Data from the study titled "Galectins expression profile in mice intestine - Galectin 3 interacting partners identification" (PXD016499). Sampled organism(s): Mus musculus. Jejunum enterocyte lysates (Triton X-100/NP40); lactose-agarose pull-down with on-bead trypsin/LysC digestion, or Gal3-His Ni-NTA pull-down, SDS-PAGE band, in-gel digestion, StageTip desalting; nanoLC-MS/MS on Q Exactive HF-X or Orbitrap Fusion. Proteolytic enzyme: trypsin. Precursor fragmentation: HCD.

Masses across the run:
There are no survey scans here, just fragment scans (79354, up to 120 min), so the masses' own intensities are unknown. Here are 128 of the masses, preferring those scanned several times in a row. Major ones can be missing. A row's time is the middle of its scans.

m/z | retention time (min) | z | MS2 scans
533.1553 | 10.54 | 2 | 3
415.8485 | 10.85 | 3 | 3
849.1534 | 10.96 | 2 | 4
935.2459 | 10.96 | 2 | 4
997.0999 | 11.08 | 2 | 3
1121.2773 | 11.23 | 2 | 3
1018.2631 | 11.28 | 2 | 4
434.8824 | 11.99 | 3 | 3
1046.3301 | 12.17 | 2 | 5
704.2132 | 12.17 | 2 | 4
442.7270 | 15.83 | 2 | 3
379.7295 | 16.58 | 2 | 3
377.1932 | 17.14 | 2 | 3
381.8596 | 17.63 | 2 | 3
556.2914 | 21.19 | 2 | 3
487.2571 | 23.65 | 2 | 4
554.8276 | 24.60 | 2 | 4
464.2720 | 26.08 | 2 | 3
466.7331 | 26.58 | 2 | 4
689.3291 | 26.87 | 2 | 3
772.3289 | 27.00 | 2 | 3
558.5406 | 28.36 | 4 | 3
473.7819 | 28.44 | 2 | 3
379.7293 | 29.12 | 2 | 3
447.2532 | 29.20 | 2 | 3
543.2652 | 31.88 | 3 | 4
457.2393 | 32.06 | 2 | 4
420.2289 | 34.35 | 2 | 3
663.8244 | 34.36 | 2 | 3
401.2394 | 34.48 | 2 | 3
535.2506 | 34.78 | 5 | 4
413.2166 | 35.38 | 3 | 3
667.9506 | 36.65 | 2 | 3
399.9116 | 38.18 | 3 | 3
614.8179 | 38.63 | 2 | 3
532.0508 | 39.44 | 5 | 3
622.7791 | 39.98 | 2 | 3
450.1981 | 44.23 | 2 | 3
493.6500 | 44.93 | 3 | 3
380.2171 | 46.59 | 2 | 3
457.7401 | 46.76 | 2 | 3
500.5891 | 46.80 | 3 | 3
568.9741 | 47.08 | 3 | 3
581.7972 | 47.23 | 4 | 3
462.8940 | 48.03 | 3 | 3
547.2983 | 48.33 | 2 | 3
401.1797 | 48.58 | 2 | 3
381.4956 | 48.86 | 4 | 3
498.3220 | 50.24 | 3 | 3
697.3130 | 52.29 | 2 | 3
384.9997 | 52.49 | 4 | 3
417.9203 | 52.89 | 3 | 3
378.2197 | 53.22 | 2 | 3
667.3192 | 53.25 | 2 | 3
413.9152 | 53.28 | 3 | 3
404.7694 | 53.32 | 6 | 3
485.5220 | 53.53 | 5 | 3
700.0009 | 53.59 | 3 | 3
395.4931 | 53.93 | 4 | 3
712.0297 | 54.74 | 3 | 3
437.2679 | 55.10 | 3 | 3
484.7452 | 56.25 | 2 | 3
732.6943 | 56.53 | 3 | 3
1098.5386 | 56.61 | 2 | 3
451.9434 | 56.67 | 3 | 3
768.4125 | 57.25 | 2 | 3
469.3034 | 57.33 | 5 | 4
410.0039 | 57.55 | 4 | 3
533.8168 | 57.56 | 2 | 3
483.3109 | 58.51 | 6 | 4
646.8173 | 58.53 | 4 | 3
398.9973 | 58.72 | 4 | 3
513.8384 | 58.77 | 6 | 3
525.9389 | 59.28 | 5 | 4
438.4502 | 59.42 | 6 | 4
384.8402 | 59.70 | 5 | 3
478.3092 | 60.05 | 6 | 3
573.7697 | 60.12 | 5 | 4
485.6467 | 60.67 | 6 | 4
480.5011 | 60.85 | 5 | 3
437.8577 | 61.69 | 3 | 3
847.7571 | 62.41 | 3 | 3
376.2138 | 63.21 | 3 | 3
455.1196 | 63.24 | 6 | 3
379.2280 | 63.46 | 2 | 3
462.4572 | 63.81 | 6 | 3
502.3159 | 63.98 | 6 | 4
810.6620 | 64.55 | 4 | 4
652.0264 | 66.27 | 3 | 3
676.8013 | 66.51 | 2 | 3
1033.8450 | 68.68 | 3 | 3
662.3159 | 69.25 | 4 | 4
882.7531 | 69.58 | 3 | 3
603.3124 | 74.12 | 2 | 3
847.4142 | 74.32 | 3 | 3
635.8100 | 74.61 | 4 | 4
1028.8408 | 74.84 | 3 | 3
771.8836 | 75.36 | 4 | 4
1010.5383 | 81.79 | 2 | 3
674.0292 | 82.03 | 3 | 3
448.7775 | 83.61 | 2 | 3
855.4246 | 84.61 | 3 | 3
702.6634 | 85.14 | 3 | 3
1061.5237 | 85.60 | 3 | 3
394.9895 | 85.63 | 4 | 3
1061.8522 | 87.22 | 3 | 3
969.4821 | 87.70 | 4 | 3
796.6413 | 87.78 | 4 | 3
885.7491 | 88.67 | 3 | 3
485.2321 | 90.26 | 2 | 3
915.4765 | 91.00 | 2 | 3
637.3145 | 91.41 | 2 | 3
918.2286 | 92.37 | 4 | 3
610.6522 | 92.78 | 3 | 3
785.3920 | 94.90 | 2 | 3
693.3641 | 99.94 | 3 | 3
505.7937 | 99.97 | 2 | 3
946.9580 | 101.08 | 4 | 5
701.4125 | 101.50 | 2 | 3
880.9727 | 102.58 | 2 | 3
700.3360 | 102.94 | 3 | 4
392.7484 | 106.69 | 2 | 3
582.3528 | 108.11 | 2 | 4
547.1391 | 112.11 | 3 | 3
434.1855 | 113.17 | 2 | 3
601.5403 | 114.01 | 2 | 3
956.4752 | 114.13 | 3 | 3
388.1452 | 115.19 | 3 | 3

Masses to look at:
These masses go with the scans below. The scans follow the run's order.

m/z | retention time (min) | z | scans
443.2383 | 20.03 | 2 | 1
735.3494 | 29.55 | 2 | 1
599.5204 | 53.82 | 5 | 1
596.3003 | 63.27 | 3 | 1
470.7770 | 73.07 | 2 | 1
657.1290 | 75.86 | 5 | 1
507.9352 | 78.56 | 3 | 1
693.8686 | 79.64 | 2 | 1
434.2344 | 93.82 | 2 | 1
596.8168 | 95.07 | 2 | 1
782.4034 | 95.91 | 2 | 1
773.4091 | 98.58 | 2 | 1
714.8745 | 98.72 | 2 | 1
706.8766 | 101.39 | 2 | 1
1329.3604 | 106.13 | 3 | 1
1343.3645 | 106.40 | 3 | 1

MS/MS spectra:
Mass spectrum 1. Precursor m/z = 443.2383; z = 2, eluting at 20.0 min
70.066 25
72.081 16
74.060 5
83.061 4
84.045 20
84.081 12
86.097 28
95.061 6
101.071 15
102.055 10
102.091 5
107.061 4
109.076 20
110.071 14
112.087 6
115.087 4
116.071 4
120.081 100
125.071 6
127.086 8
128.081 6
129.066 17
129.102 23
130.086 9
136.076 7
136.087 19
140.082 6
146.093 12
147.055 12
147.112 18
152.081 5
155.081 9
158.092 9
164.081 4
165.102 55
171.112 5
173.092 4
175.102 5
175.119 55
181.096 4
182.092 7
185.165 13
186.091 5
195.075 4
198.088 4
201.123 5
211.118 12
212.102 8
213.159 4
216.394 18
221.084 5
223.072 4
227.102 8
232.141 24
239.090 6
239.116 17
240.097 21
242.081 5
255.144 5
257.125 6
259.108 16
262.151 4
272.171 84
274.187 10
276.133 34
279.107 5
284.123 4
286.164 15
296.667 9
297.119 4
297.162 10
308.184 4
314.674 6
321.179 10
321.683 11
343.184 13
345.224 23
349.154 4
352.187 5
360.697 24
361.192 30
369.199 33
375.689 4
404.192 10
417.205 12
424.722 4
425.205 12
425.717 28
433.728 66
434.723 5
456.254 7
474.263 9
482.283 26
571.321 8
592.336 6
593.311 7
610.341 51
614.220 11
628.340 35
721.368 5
Likeliest peptide: FQQLHGR 0.98
Fragment matches: y1 175.119 | y2 232.141 | y3 369.199 | y4 482.283 | y5 610.341 | b2 276.133 | b3 404.192 | y1-NH3 158.092 | y5-NH3 593.311 | y5-NH3 2+ 297.162 | y6-NH3 721.368 | y6-NH3 2+ 361.192 | b2-NH3 259.108 | prec-NH3 2+ 434.723 | immonium Q-NH3 84.045 | immonium L/I 86.097 | immonium Q 101.071 | immonium H 110.071 | immonium R-NH3 112.087 | immonium F 120.081

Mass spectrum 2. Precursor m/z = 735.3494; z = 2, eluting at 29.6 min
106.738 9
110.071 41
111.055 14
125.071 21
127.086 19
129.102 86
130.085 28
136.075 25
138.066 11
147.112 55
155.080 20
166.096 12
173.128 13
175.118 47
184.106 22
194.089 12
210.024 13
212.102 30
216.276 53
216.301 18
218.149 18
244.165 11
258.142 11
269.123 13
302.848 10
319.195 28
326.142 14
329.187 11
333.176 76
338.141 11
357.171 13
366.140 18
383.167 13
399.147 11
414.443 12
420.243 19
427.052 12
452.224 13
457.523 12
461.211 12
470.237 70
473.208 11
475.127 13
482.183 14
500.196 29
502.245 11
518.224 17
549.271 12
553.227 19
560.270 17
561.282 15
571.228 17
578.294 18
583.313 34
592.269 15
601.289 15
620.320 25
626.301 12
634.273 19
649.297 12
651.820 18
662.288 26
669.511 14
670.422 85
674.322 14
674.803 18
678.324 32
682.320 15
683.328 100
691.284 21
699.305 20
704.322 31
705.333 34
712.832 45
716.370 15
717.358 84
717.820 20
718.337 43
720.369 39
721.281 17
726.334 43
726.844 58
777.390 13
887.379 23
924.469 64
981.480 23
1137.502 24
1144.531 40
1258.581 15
Likeliest peptide: [Carbamidomethyl]-GPNGYGFHLHGEK 0.70
Fragment matches: y1 147.112 | y3 333.176 | y4 470.237 | y5 583.313 | y6 720.369 | y8 924.469 | y10 1144.531 | y11 1258.581 | y12 2+ 678.324 | b2 212.102 | b3 326.142 | b4 383.167 | b8 887.379 | b10 1137.502 | b12 2+ 662.288 | y1-H2O 129.102 | y1-NH3 130.085 | y2-H2O 258.142 | y4-H2O 452.224 | b2-H2O 194.089 | b4-NH3 366.140 | b10-H2O 2+ 560.270 | a2 184.106 | prec-H2O 2+ 726.334 | prec-NH3 2+ 726.844 | internal PNG 269.123 | immonium H 110.071 | immonium Y 136.075

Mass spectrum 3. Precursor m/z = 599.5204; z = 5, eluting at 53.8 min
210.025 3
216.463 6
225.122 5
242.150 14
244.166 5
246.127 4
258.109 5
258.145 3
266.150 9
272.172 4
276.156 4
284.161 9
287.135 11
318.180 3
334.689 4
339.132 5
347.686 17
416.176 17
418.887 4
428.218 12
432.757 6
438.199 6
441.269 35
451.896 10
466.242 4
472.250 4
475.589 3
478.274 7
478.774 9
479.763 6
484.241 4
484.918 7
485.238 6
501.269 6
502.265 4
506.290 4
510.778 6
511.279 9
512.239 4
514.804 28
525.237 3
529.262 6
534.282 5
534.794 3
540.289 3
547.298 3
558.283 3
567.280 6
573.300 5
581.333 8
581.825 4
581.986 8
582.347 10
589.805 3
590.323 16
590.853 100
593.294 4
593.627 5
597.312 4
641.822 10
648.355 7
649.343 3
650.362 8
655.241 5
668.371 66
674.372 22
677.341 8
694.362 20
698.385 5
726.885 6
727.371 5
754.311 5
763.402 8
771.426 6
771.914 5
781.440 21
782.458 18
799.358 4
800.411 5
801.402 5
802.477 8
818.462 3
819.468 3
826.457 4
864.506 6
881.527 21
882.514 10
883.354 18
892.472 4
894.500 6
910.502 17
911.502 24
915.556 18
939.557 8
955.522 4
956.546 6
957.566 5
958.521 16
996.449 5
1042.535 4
Likeliest peptide: DRPHEGTRPVHAVFVSEGKILTTGFSR 0.90
Fragment matches: y4 466.242 | y5 567.280 | y8 894.500 | y12 2+ 648.355 | y14 2+ 771.426 | b10 2+ 573.300 | b11 2+ 641.822 | b11 3+ 428.218 | b12 2+ 677.341 | b12 3+ 451.896 | b13 2+ 726.885 | b13 3+ 484.918 | b14 2+ 800.411 | y7-H2O 763.402

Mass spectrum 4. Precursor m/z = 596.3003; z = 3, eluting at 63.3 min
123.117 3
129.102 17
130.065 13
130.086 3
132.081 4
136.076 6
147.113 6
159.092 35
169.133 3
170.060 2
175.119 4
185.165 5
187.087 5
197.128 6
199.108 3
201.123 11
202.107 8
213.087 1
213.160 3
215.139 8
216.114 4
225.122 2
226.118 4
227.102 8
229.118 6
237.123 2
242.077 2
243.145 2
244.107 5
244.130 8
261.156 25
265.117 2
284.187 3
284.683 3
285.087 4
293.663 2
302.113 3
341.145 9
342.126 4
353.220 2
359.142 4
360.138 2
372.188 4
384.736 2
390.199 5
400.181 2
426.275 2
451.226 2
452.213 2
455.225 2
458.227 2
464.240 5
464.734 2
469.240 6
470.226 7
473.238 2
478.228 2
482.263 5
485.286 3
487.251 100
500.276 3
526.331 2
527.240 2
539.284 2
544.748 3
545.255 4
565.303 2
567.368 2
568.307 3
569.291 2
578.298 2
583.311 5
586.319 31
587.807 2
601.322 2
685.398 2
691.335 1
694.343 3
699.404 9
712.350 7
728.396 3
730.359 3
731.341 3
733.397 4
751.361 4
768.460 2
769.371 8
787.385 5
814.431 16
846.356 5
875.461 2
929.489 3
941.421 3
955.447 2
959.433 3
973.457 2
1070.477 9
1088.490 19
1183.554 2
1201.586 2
Likeliest peptide: ELKETEGWDIVPENK 0.99
Fragment matches: y1 147.113 | y2 261.156 | y3 390.199 | y4 487.251 | y4 2+ 244.130 | y5 586.319 | y5 2+ 293.663 | y6 699.404 | y7 814.431 | b4 500.276 | b5 601.322 | b6 730.359 | b7 787.385 | b8 973.457 | b9 1088.490 | b9 2+ 544.748 | b10 1201.586 | y1-H2O 129.102 | y1-NH3 130.086 | y2-H2O 243.145 | y3-H2O 372.188 | y3-NH3 2+ 187.087 | y4-H2O 469.240 | y4-NH3 470.226 | y5-H2O 568.307 | y5-NH3 569.291 | b2-H2O 225.122 | b3-H2O 353.220 | b4-H2O 482.263 | b5-H2O 583.311 | b6-H2O 712.350 | b7-H2O 769.371 | b8-H2O 955.447 | b8-H2O 2+ 478.228 | b9-H2O 1070.477 | b10-H2O 1183.554 | a2 215.139 | internal VP-CO 169.133 | internal IV-CO 185.165 | internal VP 197.128 | internal PE-CO 199.108 | internal DI-CO 201.123 | internal IV 213.160 | internal GW-CO 216.114 | internal PE 227.102 | internal DI 229.118 | internal GW 244.107 | internal WD 302.113 | internal PEN 341.145 | internal ETE 360.138 | immonium W 159.092

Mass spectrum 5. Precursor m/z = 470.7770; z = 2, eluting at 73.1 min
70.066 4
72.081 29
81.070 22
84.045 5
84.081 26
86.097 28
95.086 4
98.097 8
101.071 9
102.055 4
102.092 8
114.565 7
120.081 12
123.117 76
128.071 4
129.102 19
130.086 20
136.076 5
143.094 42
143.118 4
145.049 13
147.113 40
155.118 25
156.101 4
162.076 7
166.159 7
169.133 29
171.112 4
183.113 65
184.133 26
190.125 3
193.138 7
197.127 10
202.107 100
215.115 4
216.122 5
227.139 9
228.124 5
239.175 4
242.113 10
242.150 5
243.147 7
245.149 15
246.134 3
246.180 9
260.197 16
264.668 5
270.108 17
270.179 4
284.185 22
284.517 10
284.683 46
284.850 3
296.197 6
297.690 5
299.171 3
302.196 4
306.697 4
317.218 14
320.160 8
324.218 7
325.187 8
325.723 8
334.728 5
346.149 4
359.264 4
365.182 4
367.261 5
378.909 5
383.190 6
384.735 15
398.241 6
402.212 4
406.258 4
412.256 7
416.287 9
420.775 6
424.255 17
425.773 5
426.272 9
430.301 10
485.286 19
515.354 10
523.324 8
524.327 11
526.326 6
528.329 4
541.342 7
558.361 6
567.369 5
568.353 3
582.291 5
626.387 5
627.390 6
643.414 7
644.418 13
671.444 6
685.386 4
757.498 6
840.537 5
Likeliest peptide: [Delta:H(2)C(2)]-ENLQAVLK 0.90
Fragment matches: y1 147.113 | y2 260.197 | y3 359.264 | y4 430.301 | y5 558.361 | y6 671.444 | b2 270.108 | b3 383.190 | b5 582.291 | y1-H2O 129.102 | y1-NH3 130.086 | y7-NH3 2+ 384.735 | b3-H2O 365.182 | a1 128.071 | a2 242.113 | immonium V 72.081 | immonium E-H2O 84.045 | immonium K-NH3 84.081 | immonium L/I 86.097 | immonium Q 101.071 | immonium E 102.055

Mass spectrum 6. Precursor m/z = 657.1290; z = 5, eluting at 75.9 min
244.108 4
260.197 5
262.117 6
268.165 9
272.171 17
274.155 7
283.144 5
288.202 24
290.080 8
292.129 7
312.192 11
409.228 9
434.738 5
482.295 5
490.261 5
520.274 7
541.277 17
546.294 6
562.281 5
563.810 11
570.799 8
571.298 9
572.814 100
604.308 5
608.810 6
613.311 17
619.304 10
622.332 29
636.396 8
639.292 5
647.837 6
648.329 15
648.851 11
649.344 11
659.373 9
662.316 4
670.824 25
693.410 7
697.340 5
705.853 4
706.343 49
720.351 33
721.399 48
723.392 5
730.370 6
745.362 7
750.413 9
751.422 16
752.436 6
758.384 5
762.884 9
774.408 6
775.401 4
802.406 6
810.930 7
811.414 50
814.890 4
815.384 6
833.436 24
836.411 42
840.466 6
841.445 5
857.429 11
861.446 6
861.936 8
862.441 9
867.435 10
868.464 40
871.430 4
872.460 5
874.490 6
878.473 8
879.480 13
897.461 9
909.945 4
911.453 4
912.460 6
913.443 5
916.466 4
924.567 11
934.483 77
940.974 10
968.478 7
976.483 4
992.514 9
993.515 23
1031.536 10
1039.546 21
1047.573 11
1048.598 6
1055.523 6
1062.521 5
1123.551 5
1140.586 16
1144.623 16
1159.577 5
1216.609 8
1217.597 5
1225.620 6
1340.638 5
Likeliest peptide: unidentified

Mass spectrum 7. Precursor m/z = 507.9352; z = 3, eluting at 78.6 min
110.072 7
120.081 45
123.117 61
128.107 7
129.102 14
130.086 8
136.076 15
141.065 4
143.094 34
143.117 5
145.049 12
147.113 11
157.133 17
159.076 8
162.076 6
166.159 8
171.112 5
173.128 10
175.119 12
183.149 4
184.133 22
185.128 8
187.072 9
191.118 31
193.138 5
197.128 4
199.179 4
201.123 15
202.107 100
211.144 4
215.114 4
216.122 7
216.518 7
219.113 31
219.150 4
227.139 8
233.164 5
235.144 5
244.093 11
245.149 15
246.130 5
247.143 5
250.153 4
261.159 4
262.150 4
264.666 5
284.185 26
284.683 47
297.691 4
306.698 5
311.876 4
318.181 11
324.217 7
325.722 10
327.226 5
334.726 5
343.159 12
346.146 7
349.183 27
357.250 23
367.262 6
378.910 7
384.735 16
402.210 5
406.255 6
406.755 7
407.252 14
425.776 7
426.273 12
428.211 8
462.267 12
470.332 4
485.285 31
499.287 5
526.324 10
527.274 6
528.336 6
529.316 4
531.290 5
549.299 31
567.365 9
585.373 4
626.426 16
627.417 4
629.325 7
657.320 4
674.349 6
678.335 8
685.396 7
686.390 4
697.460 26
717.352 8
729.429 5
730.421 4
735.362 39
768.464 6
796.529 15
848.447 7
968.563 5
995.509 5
Likeliest peptide: ALNEVFIGESLSSR 0.99
Fragment matches: y1 175.119 | y2 262.150 | y3 349.183 | y4 462.267 | y5 549.299 | y6 678.335 | y7 735.362 | y8 848.447 | y9 995.509 | b2 185.128 | b4 428.211 | b5 527.274 | b6 674.349 | y5-H2O 531.290 | y7-H2O 717.352 | b6-NH3 657.320 | a2 157.133 | a5 499.287 | internal NEV 343.159 | immonium F 120.081
Looks chimeric with: AFVAGVLPLK, charge 2, m/z 507.82; its peaks: y1 147.113 | b2 219.113 | b3 318.181 | y3 357.250 | y4 470.332 | y6 626.426 | y7 697.460 | y8 796.529

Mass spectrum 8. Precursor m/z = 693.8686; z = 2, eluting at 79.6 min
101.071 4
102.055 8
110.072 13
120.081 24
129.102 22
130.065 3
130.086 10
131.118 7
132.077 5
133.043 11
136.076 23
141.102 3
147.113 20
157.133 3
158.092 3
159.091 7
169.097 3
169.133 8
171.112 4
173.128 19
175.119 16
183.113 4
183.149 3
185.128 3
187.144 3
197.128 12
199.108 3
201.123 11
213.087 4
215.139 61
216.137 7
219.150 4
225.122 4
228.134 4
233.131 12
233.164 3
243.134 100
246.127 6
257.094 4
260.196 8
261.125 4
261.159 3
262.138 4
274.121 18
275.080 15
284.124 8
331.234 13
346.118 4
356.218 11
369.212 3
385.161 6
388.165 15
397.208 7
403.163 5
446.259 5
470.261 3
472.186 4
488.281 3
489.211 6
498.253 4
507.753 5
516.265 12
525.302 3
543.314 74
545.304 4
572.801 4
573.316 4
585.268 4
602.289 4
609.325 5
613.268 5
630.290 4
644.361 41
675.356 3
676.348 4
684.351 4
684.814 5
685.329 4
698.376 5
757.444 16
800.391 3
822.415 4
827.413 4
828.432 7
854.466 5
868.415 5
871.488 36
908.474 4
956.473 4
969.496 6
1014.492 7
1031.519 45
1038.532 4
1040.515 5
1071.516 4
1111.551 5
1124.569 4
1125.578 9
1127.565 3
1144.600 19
Likeliest peptide: LEIC[Carbamidomethyl]NLTPDALK 0.99
Fragment matches: y1 147.113 | y2 260.196 | y3 331.234 | y4 446.259 | y5 543.314 | y6 644.361 | y7 757.444 | y8 871.488 | y9 1031.519 | y9 2+ 516.265 | y10 1144.600 | y10 2+ 572.801 | b2 243.134 | b3 356.218 | b5 630.290 | y1-H2O 129.102 | y1-NH3 130.086 | y5-H2O 525.302 | y8-NH3 854.466 | y9-NH3 1014.492 | y9-NH3 2+ 507.753 | y10-NH3 1127.565 | b2-H2O 225.122 | b5-NH3 613.268 | a2 215.139 | internal AL-CO 157.133 | internal TP-CO 171.112 | internal AL 185.128 | internal TP 199.108 | internal PD 213.087 | internal NL 228.134 | internal IC[Carbamidomethyl]-CO 246.127 | internal IC[Carbamidomethyl] 274.121 | internal C[Carbamidomethyl]N 275.080 | internal PDA 284.124 | internal IC[Carbamidomethyl]N 388.165 | internal PDAL 397.208 | internal EIC[Carbamidomethyl] 403.163 | internal C[Carbamidomethyl]NLT 489.211 | immonium E 102.055 | immonium C(cam) 133.043

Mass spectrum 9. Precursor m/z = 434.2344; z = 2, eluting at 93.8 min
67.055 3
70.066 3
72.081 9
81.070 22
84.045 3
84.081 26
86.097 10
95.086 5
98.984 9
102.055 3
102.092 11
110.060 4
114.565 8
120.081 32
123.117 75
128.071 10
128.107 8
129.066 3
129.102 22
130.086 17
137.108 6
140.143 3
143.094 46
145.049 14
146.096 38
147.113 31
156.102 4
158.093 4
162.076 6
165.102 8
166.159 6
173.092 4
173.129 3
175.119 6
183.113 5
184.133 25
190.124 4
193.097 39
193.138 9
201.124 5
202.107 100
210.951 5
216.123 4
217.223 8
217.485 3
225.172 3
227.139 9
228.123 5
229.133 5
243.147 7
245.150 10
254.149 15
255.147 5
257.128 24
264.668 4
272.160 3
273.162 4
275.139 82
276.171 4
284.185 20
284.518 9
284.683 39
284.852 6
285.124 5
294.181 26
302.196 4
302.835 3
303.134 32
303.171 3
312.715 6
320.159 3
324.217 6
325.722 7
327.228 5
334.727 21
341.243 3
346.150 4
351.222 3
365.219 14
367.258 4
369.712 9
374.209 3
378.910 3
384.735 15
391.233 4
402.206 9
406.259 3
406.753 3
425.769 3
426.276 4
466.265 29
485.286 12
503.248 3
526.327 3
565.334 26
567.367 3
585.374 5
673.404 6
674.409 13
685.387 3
Likeliest peptide: [Delta:H(2)C(2)]-EFVTAFK 0.70
Fragment matches: y1 147.113 | y2 294.181 | y3 365.219 | y4 466.265 | y5 565.334 | b2 303.134 | b3 402.206 | b4 503.248 | y1-H2O 129.102 | y1-NH3 130.086 | y2-H2O 276.171 | b2-H2O 285.124 | a1 128.071 | a2 275.139 | a3 374.209 | internal VTA-H2O 254.149 | internal VTA 272.160 | internal TAF 320.159 | immonium V 72.081 | immonium E-H2O 84.045 | immonium K-NH3 84.081 | immonium E 102.055 | immonium F 120.081

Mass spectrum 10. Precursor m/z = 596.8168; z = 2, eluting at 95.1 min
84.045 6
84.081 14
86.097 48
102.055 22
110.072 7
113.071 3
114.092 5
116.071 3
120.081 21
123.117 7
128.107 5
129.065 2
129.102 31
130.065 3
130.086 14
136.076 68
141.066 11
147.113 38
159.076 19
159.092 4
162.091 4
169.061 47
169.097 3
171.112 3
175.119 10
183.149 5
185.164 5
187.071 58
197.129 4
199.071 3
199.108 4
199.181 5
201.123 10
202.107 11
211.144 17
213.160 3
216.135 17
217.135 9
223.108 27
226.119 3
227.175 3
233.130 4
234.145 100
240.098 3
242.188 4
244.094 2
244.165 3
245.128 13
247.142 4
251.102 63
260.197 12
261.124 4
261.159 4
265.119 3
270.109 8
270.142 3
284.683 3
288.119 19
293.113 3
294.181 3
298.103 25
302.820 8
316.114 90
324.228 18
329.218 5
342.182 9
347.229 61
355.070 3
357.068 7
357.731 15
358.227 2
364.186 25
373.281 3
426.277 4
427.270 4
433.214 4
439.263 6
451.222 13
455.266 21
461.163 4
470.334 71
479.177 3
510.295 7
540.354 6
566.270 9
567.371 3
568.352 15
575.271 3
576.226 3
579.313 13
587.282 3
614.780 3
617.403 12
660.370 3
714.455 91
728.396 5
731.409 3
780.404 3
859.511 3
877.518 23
Likeliest peptide: [Acetyl]-SGEYPFPLIK 0.85
Fragment matches: y1 147.113 | y2 260.197 | y3 373.281 | y4 470.334 | y5 617.403 | y6 714.455 | y6 2+ 357.731 | y7 877.518 | y7 2+ 439.263 | b2 187.071 | b3 316.114 | b4 479.177 | b5 576.226 | y1-H2O 129.102 | y1-NH3 130.086 | y2-H2O 242.188 | b2-H2O 169.061 | b3-H2O 298.103 | b4-H2O 461.163 | a1 102.055 | a2 159.076 | a3 288.119 | internal PL-CO 183.149 | internal LI-CO 199.181 | internal PL 211.144 | internal PF-CO 217.135 | internal LI 227.175 | internal YP-CO 233.130 | internal PF 245.128 | internal YP 261.124 | internal EY-CO 265.119 | internal EY 293.113 | internal PLI 324.228 | internal PFP 342.182 | internal PFPL 455.266 | internal PFPLI 568.352 | immonium E-H2O 84.045 | immonium K-NH3 84.081 | immonium L/I 86.097 | immonium F 120.081 | immonium Y 136.076

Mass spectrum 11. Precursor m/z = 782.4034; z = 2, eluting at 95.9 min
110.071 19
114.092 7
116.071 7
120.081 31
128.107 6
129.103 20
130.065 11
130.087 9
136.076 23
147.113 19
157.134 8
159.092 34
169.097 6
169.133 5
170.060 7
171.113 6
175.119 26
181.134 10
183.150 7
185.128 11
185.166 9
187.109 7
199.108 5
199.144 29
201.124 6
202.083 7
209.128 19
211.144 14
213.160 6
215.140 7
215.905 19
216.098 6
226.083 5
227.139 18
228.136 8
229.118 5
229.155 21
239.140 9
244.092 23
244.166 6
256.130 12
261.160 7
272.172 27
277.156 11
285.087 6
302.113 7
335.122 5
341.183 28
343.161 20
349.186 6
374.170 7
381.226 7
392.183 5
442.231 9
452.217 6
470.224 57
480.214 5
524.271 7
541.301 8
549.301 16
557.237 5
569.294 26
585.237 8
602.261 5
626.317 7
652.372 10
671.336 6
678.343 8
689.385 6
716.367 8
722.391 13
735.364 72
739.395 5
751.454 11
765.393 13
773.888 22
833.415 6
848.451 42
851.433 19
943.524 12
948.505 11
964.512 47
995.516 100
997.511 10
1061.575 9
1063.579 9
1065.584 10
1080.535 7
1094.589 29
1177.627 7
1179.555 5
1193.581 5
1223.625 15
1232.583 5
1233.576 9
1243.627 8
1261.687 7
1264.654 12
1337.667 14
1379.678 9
Relative to scan 7, this peptide measures about 42.01 Da heavier. Recurring here: that scan's y1, y3, y5, y6, y7, y8 and y9. Moved by the same mass: that scan's b2 to 227.139, b4 to 470.224, b5 to 569.294, b6 to 716.367.
Likeliest peptide: [Acetyl]-ALNEVFIGESLSSR 0.85
Fragment matches: y1 175.119 | y3 349.186 | y5 549.301 | y6 678.343 | y7 735.364 | y8 848.451 | y9 995.516 | y10 1094.589 | y11 1223.625 | y12 1337.667 | b2 227.139 | b3 341.183 | b4 470.224 | b5 569.294 | b6 716.367 | b2-H2O 209.128 | b4-H2O 452.217 | b9-H2O 997.511 | a2 199.144 | a4 442.231 | a5 541.301 | prec-NH3 2+ 773.888 | internal IG 171.113 | internal SL 201.124 | internal NE-CO 216.098 | internal NE-H2O 226.083 | internal LN 228.136 | internal EV 229.118 | internal NE 244.092 | internal FI 261.160 | internal NEV 343.161 | immonium F 120.081

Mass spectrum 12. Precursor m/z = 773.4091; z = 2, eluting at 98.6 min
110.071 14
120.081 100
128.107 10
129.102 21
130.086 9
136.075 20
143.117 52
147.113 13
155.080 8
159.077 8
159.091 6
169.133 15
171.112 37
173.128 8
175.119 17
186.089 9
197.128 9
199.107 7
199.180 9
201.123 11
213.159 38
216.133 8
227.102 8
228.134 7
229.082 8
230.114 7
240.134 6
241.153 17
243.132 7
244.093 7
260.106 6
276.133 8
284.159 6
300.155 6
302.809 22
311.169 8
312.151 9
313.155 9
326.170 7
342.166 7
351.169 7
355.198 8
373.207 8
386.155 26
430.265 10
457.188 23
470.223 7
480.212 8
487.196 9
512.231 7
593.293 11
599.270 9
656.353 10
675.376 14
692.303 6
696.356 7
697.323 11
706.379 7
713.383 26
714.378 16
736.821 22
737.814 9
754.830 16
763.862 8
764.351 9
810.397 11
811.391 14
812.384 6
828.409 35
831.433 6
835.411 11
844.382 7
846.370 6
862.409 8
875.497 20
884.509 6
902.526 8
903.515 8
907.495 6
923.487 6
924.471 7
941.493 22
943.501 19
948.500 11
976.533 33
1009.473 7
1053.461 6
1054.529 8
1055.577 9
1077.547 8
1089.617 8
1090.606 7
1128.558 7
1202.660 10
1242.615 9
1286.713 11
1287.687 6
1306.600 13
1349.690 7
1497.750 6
Likeliest peptide: [Acetyl]-LDDALTSISAGVVSR 0.40
Fragment matches: y1 175.119 | y7 675.376 | y9 875.497 | y10 976.533 | y11 1089.617 | b3 386.155 | b4 457.188 | a1 128.107 | a2 243.132

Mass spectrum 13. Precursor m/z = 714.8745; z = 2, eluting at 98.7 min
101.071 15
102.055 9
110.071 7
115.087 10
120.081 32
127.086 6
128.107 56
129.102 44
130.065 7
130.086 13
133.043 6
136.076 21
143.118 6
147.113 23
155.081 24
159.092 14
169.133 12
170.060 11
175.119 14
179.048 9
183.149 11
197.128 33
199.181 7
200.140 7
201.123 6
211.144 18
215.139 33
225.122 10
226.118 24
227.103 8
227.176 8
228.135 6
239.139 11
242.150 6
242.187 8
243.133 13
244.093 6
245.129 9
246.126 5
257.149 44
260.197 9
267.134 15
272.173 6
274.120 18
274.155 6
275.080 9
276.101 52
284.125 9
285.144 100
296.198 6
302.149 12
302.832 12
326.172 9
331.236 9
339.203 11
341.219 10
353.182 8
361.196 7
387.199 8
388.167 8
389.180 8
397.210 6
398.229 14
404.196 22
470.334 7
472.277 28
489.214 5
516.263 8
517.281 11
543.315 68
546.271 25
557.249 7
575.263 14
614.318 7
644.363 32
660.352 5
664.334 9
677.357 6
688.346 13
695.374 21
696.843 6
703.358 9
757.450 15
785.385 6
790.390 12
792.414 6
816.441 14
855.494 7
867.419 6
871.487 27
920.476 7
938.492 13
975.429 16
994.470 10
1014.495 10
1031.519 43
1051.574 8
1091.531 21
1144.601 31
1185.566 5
Against scan 8, the neutral mass is about 42.01 Da heavier. The peaks in common include scan 8's y3, y5, y6, y7, y8, y9, y9 2+ and y10. Moved by the same mass: scan 8's b2 to 285.144, b3 to 398.229.
Likeliest peptide: [Acetyl]-LEIC[Carbamidomethyl]NLTPDALK 0.80
Fragment matches: y1 147.113 | y2 260.197 | y3 331.236 | y5 543.315 | y6 644.363 | y7 757.450 | y8 871.487 | y9 1031.519 | y9 2+ 516.263 | y10 1144.601 | b2 285.144 | b3 398.229 | b6 785.385 | y1-H2O 129.102 | y1-NH3 130.086 | y2-H2O 242.187 | y9-NH3 1014.495 | b2-H2O 267.134 | a1 128.107 | a2 257.149 | internal PDA 284.125 | internal IC[Carbamidomethyl]N 388.167 | internal PDAL 397.210 | internal C[Carbamidomethyl]NLT 489.214 | immonium E 102.055 | immonium C(cam) 133.043

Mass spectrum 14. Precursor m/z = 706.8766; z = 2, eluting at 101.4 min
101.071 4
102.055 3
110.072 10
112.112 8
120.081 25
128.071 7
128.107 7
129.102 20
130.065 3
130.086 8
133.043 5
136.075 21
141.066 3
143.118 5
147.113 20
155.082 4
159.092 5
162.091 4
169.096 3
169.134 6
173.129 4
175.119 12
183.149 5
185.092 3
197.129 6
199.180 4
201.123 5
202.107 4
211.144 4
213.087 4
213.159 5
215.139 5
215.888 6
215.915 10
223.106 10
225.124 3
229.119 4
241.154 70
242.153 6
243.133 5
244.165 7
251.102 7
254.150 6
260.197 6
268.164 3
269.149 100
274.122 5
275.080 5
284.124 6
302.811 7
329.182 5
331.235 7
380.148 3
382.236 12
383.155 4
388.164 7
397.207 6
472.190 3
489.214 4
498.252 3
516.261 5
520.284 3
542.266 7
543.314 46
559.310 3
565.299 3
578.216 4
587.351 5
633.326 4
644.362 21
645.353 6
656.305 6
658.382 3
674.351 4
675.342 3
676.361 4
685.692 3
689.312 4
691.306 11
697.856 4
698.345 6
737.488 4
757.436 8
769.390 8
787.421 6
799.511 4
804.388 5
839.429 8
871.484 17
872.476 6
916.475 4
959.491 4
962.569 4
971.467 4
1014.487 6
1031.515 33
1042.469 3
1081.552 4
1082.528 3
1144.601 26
Compared with scan 8, the neutral mass is about 26.02 Da heavier. The peaks in common include scan 8's y3, y5, y6, y7, y8, y9, y9 2+ and y10. Shifted by that mass: that scan's b2 to 269.149, b3 to 382.236, b5 to 656.305.
Likeliest peptide: [Delta:H(2)C(2)]-LEIC[Carbamidomethyl]NLTPDALK 0.85
Fragment matches: y1 147.113 | y2 260.197 | y3 331.235 | y5 543.314 | y6 644.362 | y7 757.436 | y8 871.484 | y9 1031.515 | y9 2+ 516.261 | y10 1144.601 | b2 269.149 | b3 382.236 | b4 542.266 | b5 656.305 | b6 769.390 | b9 1082.528 | y1-H2O 129.102 | y1-NH3 130.086 | y9-NH3 1014.487 | a1 112.112 | a2 241.154 | internal PD-CO 185.092 | internal LT-H2O 197.129 | internal PD 213.087 | internal LT 215.139 | internal EI-H2O 225.124 | internal EI 243.133 | internal IC[Carbamidomethyl] 274.122 | internal C[Carbamidomethyl]N 275.080 | internal PDA 284.124 | internal NLT 329.182 | internal IC[Carbamidomethyl]N 388.164 | internal PDAL 397.207 | internal C[Carbamidomethyl]NLT 489.214 | immonium E 102.055 | immonium C(cam) 133.043

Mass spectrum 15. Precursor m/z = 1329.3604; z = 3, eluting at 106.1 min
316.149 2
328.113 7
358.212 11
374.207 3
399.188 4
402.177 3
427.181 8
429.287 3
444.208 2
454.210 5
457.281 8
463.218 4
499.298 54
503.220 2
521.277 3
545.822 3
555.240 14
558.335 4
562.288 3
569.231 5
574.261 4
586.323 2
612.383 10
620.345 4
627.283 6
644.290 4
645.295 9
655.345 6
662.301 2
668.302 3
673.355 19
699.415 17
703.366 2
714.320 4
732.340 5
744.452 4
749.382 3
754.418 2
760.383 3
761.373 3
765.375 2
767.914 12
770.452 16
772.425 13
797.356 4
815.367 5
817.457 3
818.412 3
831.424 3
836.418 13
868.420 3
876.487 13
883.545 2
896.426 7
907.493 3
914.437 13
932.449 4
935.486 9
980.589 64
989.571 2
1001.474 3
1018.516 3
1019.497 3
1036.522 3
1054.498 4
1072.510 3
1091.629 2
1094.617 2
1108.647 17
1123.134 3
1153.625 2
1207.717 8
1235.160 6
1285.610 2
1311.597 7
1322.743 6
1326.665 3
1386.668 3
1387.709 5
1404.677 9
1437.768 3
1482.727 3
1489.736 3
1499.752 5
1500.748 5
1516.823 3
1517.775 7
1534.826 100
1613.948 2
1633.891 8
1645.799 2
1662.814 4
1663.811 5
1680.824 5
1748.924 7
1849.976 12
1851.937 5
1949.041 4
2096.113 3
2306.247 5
Likeliest peptide: SWQTAASTVSASNLIYPIFVTDVPDDVQPIASLPGVAR 0.99
Fragment matches: y5 499.298 | y6 612.383 | y7 699.415 | y8 770.452 | y9 883.545 | y10 980.589 | y11 1108.647 | y12 1207.717 | y13 1322.743 | y14 1437.768 | y15 1534.826 | y15 2+ 767.914 | y16 1633.891 | y16 2+ 817.457 | y17 1748.924 | y18 1849.976 | y19 1949.041 | y20 2096.113 | y22 2306.247 | y22 2+ 1153.625 | y23 2+ 1235.160 | b3 402.177 | b4 503.220 | b5 574.261 | b6 645.295 | b7 732.340 | b9 932.449 | b14 1404.677 | b15 1517.775 | b16 1680.824 | y11-NH3 1091.629 | y11-H2O 2+ 545.822 | y15-H2O 1516.823 | b6-H2O 627.283 | b7-H2O 714.320 | b8-H2O 815.367 | b9-H2O 914.437 | b10-H2O 1001.474 | b11-H2O 1072.510 | b14-H2O 1386.668 | b15-H2O 1499.752 | b15-NH3 1500.748 | b16-H2O 1662.814 | b16-NH3 1663.811 | internal VTD 316.149 | internal PDD 328.113 | internal PIF 358.212 | internal IYP 374.207 | internal DVPD 427.181 | internal PIFV 457.281 | internal FVTD 463.218 | internal YPIF 521.277 | internal PDDVQ 555.240 | internal PIFVTD 673.355

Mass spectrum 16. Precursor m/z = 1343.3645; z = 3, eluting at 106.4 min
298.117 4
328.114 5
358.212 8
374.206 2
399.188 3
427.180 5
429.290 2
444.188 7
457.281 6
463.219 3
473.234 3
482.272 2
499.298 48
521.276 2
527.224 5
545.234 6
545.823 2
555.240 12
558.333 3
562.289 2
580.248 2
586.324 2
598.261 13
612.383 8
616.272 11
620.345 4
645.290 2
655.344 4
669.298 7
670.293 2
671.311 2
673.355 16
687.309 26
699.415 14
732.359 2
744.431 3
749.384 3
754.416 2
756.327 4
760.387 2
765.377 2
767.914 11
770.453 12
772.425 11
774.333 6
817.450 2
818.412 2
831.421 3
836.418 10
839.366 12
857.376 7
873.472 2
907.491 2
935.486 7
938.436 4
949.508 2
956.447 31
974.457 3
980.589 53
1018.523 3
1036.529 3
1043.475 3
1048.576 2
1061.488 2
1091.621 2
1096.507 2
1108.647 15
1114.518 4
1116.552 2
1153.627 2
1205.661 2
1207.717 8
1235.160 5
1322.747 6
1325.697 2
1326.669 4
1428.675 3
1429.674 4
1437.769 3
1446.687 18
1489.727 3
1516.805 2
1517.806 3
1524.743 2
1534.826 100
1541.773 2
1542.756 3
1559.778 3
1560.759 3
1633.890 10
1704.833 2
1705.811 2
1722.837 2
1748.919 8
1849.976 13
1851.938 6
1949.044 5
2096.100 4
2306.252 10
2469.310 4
Likeliest peptide: [Acetyl]-SWQTAASTVSASNLIYPIFVTDVPDDVQPIASLPGVAR 0.40
Fragment matches: y5 499.298 | y6 612.383 | y7 699.415 | y8 770.453 | y10 980.589 | y11 1108.647 | y12 1207.717 | y13 1322.747 | y14 1437.769 | y15 1534.826 | y15 2+ 767.914 | y16 1633.890 | y16 2+ 817.450 | y17 1748.919 | y18 1849.976 | y19 1949.044 | y20 2096.100 | y22 2306.252 | y22 2+ 1153.627 | y23 2469.310 | y23 2+ 1235.160 | b3 444.188 | b4 545.234 | b5 616.272 | b6 687.309 | b9 974.457 | b10 1061.488 | b14 1446.687 | b15 1559.778 | b16 1722.837 | y5-NH3 482.272 | y11-NH3 1091.621 | y11-H2O 2+ 545.823 | y15-H2O 1516.805 | y15-NH3 1517.806 | b2-H2O 298.117 | b4-H2O 527.224 | b5-H2O 598.261 | b6-H2O 669.298 | b7-H2O 756.327 | b8-H2O 857.376 | b9-H2O 956.447 | b10-H2O 1043.475 | b11-H2O 1114.518 | b14-H2O 1428.675 | b14-NH3 1429.674 | b15-H2O 1541.773 | b15-NH3 1542.756 | b16-H2O 1704.833 | b16-NH3 1705.811 | internal PDD 328.114 | internal PIF 358.212 | internal IYP 374.206 | internal DVPD 427.180 | internal PIFV 457.281 | internal FVTD 463.219 | internal YPIF 521.276 | internal PDDVQ 555.240 | internal PIFVT 558.333 | internal PIFVTD 673.355

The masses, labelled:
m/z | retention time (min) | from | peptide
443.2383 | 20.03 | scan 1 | FQQLHGR
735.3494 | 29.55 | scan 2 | [Carbamidomethyl]-GPNGYGFHLHGEK (uncertain)
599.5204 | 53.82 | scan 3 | DRPHEGTRPVHAVFVSEGKILTTGFSR
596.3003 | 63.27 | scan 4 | ELKETEGWDIVPENK
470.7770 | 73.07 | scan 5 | [Delta:H(2)C(2)]-ENLQAVLK
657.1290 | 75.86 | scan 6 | unlabelled
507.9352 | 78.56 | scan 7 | ALNEVFIGESLSSR
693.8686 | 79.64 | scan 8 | LEIC[Carbamidomethyl]NLTPDALK
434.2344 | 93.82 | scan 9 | [Delta:H(2)C(2)]-EFVTAFK (uncertain)
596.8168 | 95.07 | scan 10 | [Acetyl]-SGEYPFPLIK
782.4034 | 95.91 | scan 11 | [Acetyl]-ALNEVFIGESLSSR
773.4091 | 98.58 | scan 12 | [Acetyl]-LDDALTSISAGVVSR (only a guess)
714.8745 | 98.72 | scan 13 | [Acetyl]-LEIC[Carbamidomethyl]NLTPDALK (uncertain)
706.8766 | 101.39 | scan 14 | [Delta:H(2)C(2)]-LEIC[Carbamidomethyl]NLTPDALK
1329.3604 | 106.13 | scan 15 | SWQTAASTVSASNLIYPIFVTDVPDDVQPIASLPGVAR
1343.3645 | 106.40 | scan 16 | [Acetyl]-SWQTAASTVSASNLIYPIFVTDVPDDVQPIASLPGVAR (only a guess)